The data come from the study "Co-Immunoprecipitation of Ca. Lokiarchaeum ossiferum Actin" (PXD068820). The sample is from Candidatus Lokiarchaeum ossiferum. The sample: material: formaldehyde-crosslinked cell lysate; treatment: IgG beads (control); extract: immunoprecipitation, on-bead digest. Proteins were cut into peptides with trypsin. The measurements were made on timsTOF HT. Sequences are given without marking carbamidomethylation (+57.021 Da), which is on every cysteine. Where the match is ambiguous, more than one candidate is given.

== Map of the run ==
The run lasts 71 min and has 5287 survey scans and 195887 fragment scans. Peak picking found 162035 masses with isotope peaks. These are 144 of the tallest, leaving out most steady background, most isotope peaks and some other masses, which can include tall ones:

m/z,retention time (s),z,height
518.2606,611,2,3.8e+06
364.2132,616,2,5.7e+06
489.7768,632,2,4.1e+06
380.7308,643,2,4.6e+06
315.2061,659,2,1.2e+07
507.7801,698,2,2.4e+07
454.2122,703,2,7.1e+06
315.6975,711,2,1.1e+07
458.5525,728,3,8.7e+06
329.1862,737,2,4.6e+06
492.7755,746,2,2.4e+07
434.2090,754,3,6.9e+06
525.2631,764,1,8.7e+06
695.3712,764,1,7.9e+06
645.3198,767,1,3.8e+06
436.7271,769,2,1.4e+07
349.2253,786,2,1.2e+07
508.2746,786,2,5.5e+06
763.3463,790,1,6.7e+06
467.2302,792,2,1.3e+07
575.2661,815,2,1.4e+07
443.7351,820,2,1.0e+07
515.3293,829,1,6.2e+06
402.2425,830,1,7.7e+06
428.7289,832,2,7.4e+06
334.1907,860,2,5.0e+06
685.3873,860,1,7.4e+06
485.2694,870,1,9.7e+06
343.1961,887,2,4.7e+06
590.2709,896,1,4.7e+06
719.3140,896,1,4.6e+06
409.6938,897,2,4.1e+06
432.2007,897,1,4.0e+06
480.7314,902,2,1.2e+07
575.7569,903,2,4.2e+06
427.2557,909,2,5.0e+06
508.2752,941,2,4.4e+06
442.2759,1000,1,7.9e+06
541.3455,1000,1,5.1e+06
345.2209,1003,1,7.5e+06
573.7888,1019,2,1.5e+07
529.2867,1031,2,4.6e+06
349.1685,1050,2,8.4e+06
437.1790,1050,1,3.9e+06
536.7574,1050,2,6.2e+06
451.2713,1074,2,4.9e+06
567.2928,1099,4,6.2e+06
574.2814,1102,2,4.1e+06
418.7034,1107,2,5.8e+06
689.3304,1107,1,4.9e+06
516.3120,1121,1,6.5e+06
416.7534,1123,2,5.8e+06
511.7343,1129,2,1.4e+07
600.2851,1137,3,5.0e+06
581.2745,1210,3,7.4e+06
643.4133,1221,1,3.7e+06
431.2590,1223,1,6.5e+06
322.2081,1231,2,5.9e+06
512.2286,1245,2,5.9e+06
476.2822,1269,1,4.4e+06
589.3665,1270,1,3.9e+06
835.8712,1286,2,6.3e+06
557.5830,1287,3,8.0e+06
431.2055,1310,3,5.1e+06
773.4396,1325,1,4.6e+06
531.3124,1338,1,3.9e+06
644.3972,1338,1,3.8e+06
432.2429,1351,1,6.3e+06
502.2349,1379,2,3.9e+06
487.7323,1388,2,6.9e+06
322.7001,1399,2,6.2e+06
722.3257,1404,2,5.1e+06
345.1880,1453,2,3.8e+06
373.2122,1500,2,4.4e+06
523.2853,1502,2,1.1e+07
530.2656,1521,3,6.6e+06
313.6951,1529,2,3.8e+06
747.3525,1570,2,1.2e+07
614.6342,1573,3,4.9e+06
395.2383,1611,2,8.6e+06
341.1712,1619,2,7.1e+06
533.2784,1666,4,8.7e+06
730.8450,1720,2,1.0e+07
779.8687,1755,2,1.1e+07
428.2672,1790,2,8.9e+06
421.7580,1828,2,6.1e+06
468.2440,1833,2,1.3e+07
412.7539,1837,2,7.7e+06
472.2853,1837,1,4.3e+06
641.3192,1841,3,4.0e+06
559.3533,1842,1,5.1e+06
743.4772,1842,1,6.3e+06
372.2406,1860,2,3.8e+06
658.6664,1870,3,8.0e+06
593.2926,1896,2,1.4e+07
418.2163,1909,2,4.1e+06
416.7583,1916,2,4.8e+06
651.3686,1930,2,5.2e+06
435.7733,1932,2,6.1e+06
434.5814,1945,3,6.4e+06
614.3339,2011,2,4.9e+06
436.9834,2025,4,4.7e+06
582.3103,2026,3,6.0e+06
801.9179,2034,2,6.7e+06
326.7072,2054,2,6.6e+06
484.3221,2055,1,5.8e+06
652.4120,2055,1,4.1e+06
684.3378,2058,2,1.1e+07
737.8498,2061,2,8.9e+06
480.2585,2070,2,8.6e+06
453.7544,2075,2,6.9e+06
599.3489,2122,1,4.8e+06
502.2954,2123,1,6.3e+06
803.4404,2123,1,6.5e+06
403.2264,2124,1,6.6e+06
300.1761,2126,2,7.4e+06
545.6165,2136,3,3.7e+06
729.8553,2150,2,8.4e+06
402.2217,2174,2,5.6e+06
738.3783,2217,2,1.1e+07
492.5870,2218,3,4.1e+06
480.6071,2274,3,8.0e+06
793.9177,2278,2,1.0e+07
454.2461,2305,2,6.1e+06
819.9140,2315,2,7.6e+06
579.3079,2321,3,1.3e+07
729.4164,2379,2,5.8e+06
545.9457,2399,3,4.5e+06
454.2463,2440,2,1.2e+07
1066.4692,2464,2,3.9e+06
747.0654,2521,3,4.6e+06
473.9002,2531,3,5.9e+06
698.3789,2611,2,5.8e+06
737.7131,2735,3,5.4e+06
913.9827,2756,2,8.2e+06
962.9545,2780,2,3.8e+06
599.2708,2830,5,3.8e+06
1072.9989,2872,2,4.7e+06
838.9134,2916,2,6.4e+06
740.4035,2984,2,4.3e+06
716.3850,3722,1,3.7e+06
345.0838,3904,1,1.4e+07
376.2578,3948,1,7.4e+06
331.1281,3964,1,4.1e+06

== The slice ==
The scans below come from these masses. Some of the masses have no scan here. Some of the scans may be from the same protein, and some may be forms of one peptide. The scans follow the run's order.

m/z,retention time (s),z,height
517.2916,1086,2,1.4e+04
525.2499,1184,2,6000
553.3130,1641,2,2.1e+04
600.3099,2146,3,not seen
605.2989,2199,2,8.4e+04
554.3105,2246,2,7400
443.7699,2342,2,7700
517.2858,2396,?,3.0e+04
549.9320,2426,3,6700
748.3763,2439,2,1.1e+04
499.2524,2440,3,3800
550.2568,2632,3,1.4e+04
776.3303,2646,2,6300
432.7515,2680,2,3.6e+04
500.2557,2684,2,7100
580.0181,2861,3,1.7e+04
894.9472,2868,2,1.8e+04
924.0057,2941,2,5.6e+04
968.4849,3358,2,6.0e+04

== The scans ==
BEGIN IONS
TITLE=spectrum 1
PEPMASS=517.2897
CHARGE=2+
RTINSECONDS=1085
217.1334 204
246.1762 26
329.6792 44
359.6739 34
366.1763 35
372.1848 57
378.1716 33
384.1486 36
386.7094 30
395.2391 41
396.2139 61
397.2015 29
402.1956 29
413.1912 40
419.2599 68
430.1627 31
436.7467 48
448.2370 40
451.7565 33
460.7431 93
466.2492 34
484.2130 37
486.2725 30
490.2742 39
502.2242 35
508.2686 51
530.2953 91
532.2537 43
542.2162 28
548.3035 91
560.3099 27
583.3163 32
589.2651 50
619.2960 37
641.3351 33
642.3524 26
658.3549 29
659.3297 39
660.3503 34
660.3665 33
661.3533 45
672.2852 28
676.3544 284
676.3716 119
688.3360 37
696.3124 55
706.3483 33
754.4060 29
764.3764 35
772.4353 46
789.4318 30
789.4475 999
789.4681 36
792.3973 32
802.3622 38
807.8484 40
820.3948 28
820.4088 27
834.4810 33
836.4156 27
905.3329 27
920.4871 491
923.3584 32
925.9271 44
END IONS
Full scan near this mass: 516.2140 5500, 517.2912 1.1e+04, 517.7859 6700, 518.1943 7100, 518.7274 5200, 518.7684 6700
Likeliest peptide: IMIQESGKK, high
From: GDP-mannose 4,6-dehydratase (NEF87_004317, A0ABY6HWY8)
Fragment ions: 217.1334 -> a2, 329.6792 -> y6-H2O++, 386.7094 -> y7-NH3++, 402.1956 -> internal-ESGK, 419.2599 -> y4, 460.7431 -> y8++, 486.2725 -> b4, 530.2953 -> y5-H2O, 548.3035 -> y5, 658.3549 -> y6-H2O, 659.3297 -> y6-NH3, 676.3544 -> y6, 789.4475 -> y7, 920.4871 -> y8

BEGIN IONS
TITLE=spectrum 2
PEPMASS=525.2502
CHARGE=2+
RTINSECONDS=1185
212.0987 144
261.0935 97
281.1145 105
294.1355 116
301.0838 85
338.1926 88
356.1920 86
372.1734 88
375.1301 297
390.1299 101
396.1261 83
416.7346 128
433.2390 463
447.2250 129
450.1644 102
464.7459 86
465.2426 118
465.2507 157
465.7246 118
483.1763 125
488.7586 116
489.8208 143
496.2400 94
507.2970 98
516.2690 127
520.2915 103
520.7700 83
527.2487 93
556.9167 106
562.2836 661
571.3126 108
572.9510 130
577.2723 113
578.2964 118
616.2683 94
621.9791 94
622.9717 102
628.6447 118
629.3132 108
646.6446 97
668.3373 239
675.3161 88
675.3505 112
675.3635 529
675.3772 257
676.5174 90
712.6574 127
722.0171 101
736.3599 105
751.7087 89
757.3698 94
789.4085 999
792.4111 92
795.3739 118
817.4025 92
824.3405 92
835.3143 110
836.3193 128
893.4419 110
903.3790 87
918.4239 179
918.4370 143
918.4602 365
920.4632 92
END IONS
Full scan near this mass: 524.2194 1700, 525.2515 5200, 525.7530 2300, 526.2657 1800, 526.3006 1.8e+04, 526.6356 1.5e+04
Likeliest peptide: MENLESAQK, high
From: GDP-mannose 4,6-dehydratase (NEF87_004317, A0ABY6HWY8)
Fragment ions: 261.0935 -> b2, 338.1926 -> y6++, 375.1301 -> b3, 433.2390 -> y4, 562.2836 -> y5, 675.3635 -> y6, 789.4085 -> y7, 903.3790 -> b8, 918.4602 -> y8

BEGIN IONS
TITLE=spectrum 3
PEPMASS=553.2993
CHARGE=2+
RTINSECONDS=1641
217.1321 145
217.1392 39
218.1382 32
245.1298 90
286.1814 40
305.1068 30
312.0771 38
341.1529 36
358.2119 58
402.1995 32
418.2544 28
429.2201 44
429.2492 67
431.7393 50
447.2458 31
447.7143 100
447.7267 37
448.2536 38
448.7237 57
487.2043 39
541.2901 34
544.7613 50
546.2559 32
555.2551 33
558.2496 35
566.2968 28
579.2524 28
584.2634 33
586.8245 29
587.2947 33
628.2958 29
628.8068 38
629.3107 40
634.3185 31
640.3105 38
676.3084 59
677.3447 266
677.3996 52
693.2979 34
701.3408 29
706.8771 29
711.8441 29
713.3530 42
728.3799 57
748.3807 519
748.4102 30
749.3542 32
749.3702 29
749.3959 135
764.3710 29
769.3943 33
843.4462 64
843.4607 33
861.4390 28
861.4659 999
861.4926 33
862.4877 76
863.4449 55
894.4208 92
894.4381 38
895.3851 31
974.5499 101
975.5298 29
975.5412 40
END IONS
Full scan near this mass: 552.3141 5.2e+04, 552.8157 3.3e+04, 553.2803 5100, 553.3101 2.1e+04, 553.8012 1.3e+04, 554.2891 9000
Likeliest peptide: MIIATEQTAK, fairly high
From: VWFA domain-containing protein (NEF87_002797, A0ABY6HUH9)
Fragment ions: 217.1392 -> a2, 245.1298 -> b2, 358.2119 -> b3, 429.2492 -> b4, 677.3447 -> y6, 748.3807 -> y7, 769.3943 -> b7-H2O, 843.4607 -> y8-H2O, 861.4659 -> y8, 974.5499 -> y9

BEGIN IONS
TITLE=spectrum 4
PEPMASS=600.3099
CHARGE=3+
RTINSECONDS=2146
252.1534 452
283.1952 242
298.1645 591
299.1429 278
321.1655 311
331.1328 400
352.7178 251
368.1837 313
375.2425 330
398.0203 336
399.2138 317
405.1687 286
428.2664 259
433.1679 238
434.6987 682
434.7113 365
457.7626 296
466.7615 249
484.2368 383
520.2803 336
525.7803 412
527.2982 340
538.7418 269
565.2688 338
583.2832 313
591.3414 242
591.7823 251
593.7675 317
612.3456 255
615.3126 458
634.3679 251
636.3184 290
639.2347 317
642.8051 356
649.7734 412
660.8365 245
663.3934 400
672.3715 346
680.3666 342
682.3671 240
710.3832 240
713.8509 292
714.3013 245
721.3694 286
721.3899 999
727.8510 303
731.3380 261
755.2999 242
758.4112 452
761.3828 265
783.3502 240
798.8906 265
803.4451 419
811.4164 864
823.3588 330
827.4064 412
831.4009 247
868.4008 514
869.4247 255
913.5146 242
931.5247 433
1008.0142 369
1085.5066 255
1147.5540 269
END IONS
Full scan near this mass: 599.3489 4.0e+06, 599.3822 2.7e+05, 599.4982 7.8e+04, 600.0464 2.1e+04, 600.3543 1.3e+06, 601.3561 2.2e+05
Likeliest peptide: HENMKLDPISPYGVAK, low
From: GDP-mannose 4,6-dehydratase (NEF87_004317, A0ABY6HWY8), if the peptide is right
Fragment ions: 368.1837 -> b6-H2O++, 434.6987 -> b7++, 520.2803 -> y5-NH3, 583.2832 -> b10++, 615.3126 -> internal-PISPYG, 634.3679 -> y6, 721.3899 -> y7, 758.4112 -> y14-NH3++, 868.4008 -> b7, 913.5146 -> y9-H2O, 931.5247 -> y9, 1147.5540 -> b10-H2O

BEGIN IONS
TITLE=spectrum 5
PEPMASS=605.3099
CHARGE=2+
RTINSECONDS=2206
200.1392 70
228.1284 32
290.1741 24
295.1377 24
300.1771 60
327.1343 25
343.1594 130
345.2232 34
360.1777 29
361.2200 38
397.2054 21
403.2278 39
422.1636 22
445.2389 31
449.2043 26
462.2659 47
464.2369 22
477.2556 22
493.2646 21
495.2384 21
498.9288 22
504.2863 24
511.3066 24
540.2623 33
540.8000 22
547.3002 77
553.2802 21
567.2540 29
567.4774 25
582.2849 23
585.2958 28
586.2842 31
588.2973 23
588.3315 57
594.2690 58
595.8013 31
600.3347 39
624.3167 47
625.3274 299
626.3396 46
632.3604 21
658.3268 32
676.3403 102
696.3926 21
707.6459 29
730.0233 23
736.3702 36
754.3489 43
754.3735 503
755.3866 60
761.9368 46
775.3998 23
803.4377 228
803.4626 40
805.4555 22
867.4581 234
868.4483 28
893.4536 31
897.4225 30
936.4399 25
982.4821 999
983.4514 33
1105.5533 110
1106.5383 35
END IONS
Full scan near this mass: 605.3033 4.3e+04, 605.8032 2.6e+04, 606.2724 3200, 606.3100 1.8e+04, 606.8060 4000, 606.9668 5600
Likeliest peptide: NIDIEYTSVR, high
From: GDP-mannose 4,6-dehydratase (NEF87_004317, A0ABY6HWY8)
Fragment ions: 200.1392 -> a2, 343.1594 -> b3, 361.2200 -> y3, 445.2389 -> y4-NH3, 462.2659 -> y4, 585.2958 -> b5, 625.3274 -> y5, 736.3702 -> y6-H2O, 754.3735 -> y6, 867.4581 -> y7, 936.4399 -> b8, 982.4821 -> y8

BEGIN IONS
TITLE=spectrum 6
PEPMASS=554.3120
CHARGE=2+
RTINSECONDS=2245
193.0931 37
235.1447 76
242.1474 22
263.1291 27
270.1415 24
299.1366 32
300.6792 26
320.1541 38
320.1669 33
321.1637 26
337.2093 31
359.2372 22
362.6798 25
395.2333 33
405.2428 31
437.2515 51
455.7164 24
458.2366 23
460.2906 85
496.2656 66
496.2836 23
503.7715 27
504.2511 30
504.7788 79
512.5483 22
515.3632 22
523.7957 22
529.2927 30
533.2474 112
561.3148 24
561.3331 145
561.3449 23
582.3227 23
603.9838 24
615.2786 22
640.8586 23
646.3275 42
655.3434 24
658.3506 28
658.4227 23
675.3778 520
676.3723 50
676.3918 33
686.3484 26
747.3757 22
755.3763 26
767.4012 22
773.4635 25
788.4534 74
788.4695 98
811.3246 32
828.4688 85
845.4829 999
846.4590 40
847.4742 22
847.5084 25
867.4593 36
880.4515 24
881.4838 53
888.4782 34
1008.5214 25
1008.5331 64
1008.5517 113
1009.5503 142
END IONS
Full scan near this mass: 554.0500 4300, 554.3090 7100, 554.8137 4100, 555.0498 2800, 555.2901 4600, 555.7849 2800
Likeliest peptide: VYGLNTTALR, high
From: GDP-mannose 4,6-dehydratase (NEF87_004317, A0ABY6HWY8)
Fragment ions: 235.1447 -> a2, 320.1541 -> b3, 359.2372 -> y3, 460.2906 -> y4, 496.2656 -> y9-NH3++, 504.7788 -> y9++, 561.3331 -> y5, 658.3506 -> y6-NH3, 675.3778 -> y6, 788.4695 -> y7, 828.4688 -> y8-NH3, 845.4829 -> y8, 1008.5517 -> y9, 1009.5503 -> y9 isotope

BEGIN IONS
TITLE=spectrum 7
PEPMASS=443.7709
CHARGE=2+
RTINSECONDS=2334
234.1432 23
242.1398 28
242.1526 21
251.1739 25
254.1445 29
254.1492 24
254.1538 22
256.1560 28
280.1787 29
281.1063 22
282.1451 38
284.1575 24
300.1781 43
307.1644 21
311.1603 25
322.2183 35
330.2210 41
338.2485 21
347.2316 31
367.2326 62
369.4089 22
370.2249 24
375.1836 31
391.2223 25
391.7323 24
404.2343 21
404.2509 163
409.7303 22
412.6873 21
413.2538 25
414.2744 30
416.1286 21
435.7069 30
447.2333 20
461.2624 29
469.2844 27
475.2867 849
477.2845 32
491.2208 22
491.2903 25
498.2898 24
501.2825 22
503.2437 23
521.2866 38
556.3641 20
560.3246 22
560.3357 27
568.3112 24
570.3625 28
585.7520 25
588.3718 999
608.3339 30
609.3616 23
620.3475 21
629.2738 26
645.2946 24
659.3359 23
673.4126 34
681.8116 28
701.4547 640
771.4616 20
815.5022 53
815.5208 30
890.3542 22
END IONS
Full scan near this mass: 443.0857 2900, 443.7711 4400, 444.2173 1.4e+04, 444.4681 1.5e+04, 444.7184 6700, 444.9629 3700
Likeliest peptide: ANILAGLSK, high
From: GDP-mannose 4,6-dehydratase (NEF87_004317, A0ABY6HWY8)
Fragment ions: 234.1432 -> y2, 282.1451 -> b3-NH3, 347.2316 -> y3, 404.2509 -> y4, 475.2867 -> y5, 570.3625 -> y6-H2O, 588.3718 -> y6, 701.4547 -> y7, 815.5022 -> y8

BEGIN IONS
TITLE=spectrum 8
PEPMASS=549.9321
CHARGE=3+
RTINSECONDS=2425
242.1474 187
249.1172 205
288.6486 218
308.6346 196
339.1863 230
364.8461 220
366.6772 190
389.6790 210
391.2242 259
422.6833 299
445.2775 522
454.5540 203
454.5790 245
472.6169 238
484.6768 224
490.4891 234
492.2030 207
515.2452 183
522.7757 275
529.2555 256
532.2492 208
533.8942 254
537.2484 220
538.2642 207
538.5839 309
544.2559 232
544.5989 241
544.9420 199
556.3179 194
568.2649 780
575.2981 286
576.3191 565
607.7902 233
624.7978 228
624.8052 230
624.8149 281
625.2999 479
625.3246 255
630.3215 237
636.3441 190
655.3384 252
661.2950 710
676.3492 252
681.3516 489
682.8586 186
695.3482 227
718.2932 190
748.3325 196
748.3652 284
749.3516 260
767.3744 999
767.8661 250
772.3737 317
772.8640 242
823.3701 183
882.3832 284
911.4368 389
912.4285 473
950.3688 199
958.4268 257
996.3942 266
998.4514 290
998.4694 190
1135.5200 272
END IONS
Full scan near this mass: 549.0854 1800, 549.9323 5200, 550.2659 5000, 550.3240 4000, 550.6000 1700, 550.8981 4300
Likeliest peptide: NGDILHSYGDMNLAK, high
From: GDP-mannose 4,6-dehydratase (NEF87_004317, A0ABY6HWY8)
Fragment ions: 445.2775 -> y4, 544.2559 -> p-NH3+++, 568.2649 -> y10++, 576.3191 -> y5, 624.8052 -> y11++, 681.3516 -> y12++, 748.3652 -> y7, 767.3744 -> y14++, 911.4368 -> y8, 998.4694 -> y9, 1135.5200 -> y10

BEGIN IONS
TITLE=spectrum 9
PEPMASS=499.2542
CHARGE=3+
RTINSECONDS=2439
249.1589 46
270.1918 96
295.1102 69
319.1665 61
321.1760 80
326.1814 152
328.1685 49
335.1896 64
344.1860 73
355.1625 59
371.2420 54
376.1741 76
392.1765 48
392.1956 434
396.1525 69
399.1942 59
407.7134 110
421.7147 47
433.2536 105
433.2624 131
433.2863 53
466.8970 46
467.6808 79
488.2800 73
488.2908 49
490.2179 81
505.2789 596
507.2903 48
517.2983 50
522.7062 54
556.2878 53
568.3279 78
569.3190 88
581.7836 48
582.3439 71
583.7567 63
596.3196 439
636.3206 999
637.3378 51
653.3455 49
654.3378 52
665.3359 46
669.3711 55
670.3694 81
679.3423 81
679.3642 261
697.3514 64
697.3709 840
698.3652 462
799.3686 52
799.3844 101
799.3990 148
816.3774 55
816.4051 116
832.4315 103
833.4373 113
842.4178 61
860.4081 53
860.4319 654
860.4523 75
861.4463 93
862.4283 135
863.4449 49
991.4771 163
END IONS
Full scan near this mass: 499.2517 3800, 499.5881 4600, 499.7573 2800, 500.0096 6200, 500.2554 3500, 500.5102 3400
Likeliest peptide: IRYYTYMIMNK, high
From: Complement C3 (C3, Q2UVX4, Bos taurus), a common contaminant
Fragment ions: 270.1918 -> b2, 295.1102 -> internal-YM, 376.1741 -> internal-MIM, 392.1956 -> y3, 421.7147 -> b6-H2O++, 433.2536 -> b3, 490.2179 -> internal-MIMN, 505.2789 -> y4, 568.3279 -> a4, 596.3196 -> b4, 636.3206 -> y5, 669.3711 -> a5, 679.3642 -> b5-H2O, 697.3709 -> b5, 799.3844 -> y6, 832.4315 -> a6, 842.4178 -> b6-H2O, 860.4319 -> b6, 991.4771 -> b7

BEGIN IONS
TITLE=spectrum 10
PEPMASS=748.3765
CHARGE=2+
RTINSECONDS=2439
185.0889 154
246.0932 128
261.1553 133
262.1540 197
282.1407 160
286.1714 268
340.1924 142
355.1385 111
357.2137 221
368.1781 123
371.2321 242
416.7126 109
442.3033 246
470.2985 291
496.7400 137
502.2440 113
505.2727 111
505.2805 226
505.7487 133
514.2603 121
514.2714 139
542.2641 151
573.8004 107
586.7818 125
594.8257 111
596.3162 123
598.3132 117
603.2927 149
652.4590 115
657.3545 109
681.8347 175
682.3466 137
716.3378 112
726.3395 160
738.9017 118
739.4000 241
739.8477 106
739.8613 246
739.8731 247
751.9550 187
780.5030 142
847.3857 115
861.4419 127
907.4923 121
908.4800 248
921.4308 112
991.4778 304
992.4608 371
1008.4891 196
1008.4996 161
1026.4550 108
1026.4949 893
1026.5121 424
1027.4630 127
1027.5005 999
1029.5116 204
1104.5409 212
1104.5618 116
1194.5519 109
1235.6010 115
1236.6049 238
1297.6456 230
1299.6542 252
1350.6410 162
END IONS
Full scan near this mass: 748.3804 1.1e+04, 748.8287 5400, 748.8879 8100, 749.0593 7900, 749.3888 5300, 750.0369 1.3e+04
Same neutral mass as scan 9, at another charge and at about the same time. Recurring here: that scan's b4, b7 and y4.
Likeliest peptide: IRYYTYMIMNK, fairly high
From: Complement C3 (C3, Q2UVX4, Bos taurus), a common contaminant
Fragment ions: 261.1553 -> y2, 505.2805 -> y4, 596.3162 -> b4, 739.8613 -> p-NH3++, 991.4778 -> b7, 1104.5618 -> b8, 1235.6010 -> b9

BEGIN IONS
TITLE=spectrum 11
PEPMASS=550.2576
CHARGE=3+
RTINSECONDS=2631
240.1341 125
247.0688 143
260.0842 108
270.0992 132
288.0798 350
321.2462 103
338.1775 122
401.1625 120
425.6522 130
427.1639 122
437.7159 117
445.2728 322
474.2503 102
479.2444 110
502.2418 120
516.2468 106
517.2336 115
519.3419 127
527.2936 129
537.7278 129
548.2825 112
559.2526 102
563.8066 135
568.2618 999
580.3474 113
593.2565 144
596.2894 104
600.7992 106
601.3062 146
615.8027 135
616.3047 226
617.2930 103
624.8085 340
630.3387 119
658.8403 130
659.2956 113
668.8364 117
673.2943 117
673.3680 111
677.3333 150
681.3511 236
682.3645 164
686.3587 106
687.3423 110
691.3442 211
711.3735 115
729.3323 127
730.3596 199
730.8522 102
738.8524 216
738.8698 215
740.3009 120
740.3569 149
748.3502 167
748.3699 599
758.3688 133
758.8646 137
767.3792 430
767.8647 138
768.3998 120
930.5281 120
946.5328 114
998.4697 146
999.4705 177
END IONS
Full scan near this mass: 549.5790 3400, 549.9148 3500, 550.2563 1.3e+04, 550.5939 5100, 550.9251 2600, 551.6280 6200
Compared with scan 8, the neutral mass is about 0.98 Da heavier. The peaks in common include that scan's y4, y7, y9, y10++, y11++, y12++ and y14++.
Likeliest peptide: N[Deamidated]GDILHSYGDMNLAK, high
From: GDP-mannose 4,6-dehydratase (NEF87_004317, A0ABY6HWY8)
Fragment ions: 260.0842 -> a3, 288.0798 -> b3, 401.1625 -> b4, 445.2728 -> y4, 559.2526 -> y10-H2O++, 568.2618 -> y10++, 615.8027 -> y11-H2O++, 616.3047 -> y11-NH3++, 624.8085 -> y11++, 681.3511 -> y12++, 691.3442 -> y6, 730.3596 -> y7-H2O, 738.8698 -> y13++, 748.3699 -> y7, 758.3688 -> y14-H2O++, 758.8646 -> y14-NH3++, 767.3792 -> y14++, 998.4697 -> y9, 999.4705 -> y9 isotope

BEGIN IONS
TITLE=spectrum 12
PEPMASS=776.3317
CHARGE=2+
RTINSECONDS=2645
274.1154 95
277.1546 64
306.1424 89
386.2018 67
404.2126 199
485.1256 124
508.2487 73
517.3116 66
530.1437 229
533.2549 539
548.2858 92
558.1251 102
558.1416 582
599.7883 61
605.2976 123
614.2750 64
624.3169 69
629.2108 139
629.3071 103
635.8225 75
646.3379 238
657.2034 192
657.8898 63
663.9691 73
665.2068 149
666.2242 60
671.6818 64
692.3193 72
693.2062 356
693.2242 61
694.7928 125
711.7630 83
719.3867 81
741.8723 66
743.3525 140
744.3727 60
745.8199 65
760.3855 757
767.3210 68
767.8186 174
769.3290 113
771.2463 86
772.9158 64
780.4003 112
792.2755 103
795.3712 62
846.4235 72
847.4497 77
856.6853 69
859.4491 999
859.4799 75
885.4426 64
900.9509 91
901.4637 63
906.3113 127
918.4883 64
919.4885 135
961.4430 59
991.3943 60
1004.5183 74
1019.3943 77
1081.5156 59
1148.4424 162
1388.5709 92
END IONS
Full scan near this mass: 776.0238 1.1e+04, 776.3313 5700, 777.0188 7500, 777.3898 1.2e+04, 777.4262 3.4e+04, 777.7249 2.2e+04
Likeliest peptide: unknown

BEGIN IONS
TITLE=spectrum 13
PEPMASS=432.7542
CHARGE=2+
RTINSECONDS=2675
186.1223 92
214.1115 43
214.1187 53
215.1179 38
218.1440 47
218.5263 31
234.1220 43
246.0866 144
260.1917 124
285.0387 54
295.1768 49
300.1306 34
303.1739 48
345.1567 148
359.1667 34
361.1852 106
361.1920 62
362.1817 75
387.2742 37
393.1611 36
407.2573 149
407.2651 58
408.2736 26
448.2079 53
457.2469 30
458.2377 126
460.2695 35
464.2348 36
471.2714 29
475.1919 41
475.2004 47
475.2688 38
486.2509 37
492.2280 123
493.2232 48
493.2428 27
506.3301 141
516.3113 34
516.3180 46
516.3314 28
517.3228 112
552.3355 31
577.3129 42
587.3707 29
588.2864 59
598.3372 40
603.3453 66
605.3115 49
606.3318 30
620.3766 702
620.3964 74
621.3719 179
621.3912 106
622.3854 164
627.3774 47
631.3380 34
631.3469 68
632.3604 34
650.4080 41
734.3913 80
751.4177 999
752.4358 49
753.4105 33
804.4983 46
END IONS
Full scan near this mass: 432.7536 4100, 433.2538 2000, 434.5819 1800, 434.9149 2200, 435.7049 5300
Likeliest peptide: LMNVFLK, high
From: Complement C3 (C3, Q2UVX4, Bos taurus), a common contaminant
Fragment ions: 186.1223 -> internal-NV-CO, 214.1187 -> internal-NV, 345.1567 -> internal-MNV, 361.1852 -> internal-NVF, 407.2651 -> y3, 492.2280 -> internal-MNVF, 506.3301 -> y4, 577.3129 -> a5, 588.2864 -> b5-NH3, 603.3453 -> y5-NH3, 605.3115 -> b5, 620.3766 -> y5, 734.3913 -> y6-NH3, 751.4177 -> y6

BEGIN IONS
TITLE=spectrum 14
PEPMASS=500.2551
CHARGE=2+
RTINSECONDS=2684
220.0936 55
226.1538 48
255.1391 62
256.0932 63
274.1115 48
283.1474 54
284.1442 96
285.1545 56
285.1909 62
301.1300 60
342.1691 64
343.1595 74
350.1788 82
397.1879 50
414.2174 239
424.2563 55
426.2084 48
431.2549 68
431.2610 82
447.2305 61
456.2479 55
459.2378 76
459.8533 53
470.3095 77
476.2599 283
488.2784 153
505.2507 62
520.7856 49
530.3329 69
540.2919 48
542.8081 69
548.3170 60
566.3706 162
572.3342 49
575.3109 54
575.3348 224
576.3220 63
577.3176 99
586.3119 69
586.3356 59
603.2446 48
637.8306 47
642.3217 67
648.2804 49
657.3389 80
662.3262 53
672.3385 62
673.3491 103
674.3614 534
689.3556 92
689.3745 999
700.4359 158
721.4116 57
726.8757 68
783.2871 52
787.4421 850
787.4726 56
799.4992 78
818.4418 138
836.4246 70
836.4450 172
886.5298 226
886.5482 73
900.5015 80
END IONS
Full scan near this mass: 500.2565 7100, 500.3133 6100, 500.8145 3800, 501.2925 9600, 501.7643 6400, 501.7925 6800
Likeliest peptide: YFNVFGPR, fairly high
From: GDP-mannose 4,6-dehydratase (NEF87_004317, A0ABY6HWY8)
Fragment ions: 283.1474 -> a2, 397.1879 -> a3, 459.2378 -> y4-NH3, 476.2599 -> y4, 575.3348 -> y5, 672.3385 -> y6-NH3, 689.3745 -> y6, 836.4450 -> y7

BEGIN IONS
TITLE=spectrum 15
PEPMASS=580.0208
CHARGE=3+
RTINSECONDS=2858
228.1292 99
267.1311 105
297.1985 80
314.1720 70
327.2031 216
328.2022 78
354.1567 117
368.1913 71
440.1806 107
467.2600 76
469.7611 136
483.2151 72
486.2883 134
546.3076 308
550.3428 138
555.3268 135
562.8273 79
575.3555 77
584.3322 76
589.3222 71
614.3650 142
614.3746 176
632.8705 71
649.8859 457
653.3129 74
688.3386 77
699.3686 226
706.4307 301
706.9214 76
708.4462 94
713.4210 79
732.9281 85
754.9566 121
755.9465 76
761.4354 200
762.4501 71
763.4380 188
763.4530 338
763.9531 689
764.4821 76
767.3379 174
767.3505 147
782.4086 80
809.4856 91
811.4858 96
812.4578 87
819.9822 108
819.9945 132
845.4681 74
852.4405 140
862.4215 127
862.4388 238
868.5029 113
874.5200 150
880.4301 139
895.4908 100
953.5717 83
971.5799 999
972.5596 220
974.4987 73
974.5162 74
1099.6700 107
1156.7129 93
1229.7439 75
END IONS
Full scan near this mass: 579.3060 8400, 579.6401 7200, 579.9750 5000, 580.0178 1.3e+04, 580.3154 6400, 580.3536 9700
Likeliest peptide: VLNIAAGKPIGLTELTK, high
From: GDP-mannose 4,6-dehydratase (NEF87_004317, A0ABY6HWY8)
Fragment ions: 327.2031 -> b3, 486.2883 -> y9++, 550.3428 -> y10++, 614.3650 -> y12++, 649.8859 -> y13++, 706.4307 -> y14++, 761.4354 -> y7, 763.4530 -> y15++, 811.4858 -> y16-NH3++, 819.9945 -> y16++, 874.5200 -> y8, 953.5717 -> y9-H2O, 971.5799 -> y9, 1099.6700 -> y10, 1156.7129 -> y11

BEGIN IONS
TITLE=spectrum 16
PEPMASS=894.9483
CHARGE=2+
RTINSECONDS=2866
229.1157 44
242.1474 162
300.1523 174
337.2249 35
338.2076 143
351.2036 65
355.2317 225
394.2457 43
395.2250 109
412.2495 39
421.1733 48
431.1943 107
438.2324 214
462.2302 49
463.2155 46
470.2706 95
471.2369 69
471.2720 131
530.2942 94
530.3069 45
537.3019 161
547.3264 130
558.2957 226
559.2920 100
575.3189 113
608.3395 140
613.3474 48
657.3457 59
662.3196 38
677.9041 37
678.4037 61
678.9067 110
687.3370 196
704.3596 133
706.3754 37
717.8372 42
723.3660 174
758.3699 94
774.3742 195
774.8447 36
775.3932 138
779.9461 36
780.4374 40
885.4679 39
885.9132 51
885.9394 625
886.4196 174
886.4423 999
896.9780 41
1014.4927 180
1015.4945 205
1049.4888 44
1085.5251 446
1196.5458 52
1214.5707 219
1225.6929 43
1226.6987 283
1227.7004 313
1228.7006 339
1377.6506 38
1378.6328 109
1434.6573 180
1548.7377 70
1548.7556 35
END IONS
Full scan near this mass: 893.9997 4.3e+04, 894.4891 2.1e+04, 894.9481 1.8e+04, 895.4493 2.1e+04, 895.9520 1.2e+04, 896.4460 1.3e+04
Likeliest peptide: QLLGYEAQYDAVSGFK, high
From: GDP-mannose 4,6-dehydratase (NEF87_004317, A0ABY6HWY8)
Fragment ions: 242.1474 -> b2, 337.2249 -> b3-H2O, 338.2076 -> b3-NH3, 351.2036 -> y3, 355.2317 -> b3, 394.2457 -> b4-H2O, 395.2250 -> b4-NH3, 412.2495 -> b4, 421.1733 -> internal-GYEA, 438.2324 -> y4, 463.2155 -> internal-LGYE, 537.3019 -> y5, 547.3264 -> a5, 558.2957 -> b5-NH3, 575.3189 -> b5, 608.3395 -> y6, 687.3370 -> b6-NH3, 704.3596 -> b6, 717.8372 -> y13++, 723.3660 -> y7, 758.3699 -> b7-NH3, 774.3742 -> y14++, 775.3932 -> b7, 885.9394 -> p-H2O++, 886.4196 -> y8, 886.4423 -> p-H2O++ isotope, 1014.4927 -> y9, 1015.4945 -> y9 isotope, 1049.4888 -> b9-NH3, 1085.5251 -> y10, 1196.5458 -> y11-H2O, 1214.5707 -> y11, 1377.6506 -> y12, 1434.6573 -> y13

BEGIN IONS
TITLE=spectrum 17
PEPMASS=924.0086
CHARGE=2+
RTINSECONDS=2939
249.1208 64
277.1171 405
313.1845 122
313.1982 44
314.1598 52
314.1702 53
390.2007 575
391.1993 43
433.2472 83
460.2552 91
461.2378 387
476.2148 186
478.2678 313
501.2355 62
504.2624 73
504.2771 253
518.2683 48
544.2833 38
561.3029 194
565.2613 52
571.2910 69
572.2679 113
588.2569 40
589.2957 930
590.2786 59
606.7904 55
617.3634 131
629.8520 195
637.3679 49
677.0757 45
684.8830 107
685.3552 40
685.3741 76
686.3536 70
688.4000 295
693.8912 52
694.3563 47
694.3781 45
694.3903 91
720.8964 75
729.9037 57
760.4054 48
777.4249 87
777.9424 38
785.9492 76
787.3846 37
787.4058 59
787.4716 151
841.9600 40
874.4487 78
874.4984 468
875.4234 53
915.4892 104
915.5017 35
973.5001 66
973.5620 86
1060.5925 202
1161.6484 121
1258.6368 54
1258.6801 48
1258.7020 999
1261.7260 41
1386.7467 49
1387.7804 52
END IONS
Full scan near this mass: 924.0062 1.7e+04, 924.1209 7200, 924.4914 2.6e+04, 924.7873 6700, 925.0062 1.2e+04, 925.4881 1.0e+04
Likeliest peptide: not identified

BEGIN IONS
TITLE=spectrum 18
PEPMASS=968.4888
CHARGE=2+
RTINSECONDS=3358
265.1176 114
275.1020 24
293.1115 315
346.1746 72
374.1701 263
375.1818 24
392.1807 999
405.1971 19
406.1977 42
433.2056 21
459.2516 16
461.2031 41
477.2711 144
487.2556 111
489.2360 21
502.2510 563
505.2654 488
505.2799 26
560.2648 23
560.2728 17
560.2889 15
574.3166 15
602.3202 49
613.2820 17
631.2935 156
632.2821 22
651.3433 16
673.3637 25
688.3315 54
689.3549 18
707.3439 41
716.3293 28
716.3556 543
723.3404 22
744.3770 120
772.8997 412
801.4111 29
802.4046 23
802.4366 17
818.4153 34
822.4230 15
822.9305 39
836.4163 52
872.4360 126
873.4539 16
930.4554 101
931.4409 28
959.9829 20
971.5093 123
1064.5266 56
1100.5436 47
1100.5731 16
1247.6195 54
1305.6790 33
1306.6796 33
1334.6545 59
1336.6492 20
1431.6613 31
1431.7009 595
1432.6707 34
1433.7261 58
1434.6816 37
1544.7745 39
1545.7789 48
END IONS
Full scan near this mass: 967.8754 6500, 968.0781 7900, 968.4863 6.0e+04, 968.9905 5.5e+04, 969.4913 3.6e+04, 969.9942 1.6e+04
Likeliest peptide: EYVLPSFEVQLEPEEK, high
From: Complement C3 (C3, Q2UVX4, Bos taurus), a common contaminant
Fragment ions: 265.1176 -> a2, 275.1020 -> b2-H2O, 293.1115 -> b2, 374.1701 -> b3-H2O, 392.1807 -> b3, 405.1971 -> y3, 461.2031 -> internal-PSFE, 477.2711 -> a4, 487.2556 -> b4-H2O, 502.2510 -> y4, 505.2654 -> b4, 560.2728 -> internal-PSFEV, 602.3202 -> b5, 613.2820 -> y5-H2O, 631.2935 -> y5, 688.3315 -> internal-PSFEVQ, 689.3549 -> b6, 707.3439 -> y12-H2O++, 716.3556 -> y12++, 744.3770 -> y6, 772.8997 -> y13++, 818.4153 -> b7-H2O, 822.4230 -> y14++, 836.4163 -> b7, 872.4360 -> y7, 959.9829 -> p-NH3++, 971.5093 -> y8, 1064.5266 -> b9, 1100.5436 -> y9, 1247.6195 -> y10, 1305.6790 -> b11, 1306.6796 -> b11 isotope, 1334.6545 -> y11, 1431.7009 -> y12, 1544.7745 -> y13, 1545.7789 -> y13 isotope

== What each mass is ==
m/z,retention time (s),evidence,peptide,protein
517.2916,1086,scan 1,IMIQESGKK,"GDP-mannose 4,6-dehydratase (A0ABY6HWY8)"
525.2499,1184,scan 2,MENLESAQK,"GDP-mannose 4,6-dehydratase (A0ABY6HWY8)"
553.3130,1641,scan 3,MIIATEQTAK,VWFA domain-containing protein (A0ABY6HUH9)
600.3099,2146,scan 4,HENMKLDPISPYGVAK (uncertain),"GDP-mannose 4,6-dehydratase (A0ABY6HWY8), if the peptide is right"
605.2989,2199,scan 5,NIDIEYTSVR,"GDP-mannose 4,6-dehydratase (A0ABY6HWY8)"
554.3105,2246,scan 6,VYGLNTTALR,"GDP-mannose 4,6-dehydratase (A0ABY6HWY8)"
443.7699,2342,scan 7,ANILAGLSK,"GDP-mannose 4,6-dehydratase (A0ABY6HWY8)"
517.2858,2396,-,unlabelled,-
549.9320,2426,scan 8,NGDILHSYGDMNLAK,"GDP-mannose 4,6-dehydratase (A0ABY6HWY8)"
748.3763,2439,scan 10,IRYYTYMIMNK,"C3 of Bos taurus, a contaminant"
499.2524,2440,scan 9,IRYYTYMIMNK,"C3 of Bos taurus, a contaminant"
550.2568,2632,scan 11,N[Deamidated]GDILHSYGDMNLAK,"GDP-mannose 4,6-dehydratase (A0ABY6HWY8)"
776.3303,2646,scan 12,unlabelled,-
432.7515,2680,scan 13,LMNVFLK,"C3 of Bos taurus, a contaminant"
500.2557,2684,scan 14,YFNVFGPR,"GDP-mannose 4,6-dehydratase (A0ABY6HWY8)"
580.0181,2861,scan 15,VLNIAAGKPIGLTELTK,"GDP-mannose 4,6-dehydratase (A0ABY6HWY8)"
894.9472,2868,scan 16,QLLGYEAQYDAVSGFK,"GDP-mannose 4,6-dehydratase (A0ABY6HWY8)"
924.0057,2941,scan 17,unlabelled,-
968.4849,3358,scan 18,EYVLPSFEVQLEPEEK,"C3 of Bos taurus, a contaminant"

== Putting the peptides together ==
- Scans 1, 2, 5, 6, 7, 8, 11, 14, 15 and 16: 9 peptides of GDP-mannose 4,6-dehydratase (NEF87_004317, A0ABY6HWY8). These scans cover residues 41-49, 164-181, 225-233 and 239-305 of its 317 residues. Scan 4 may belong here too.
- Scans 9, 10, 13 and 18: 3 peptides of Complement C3 (C3, Q2UVX4, Bos taurus), a common contaminant. These scans cover residues 225-240, 485-495 and 789-795 of its 1661 residues.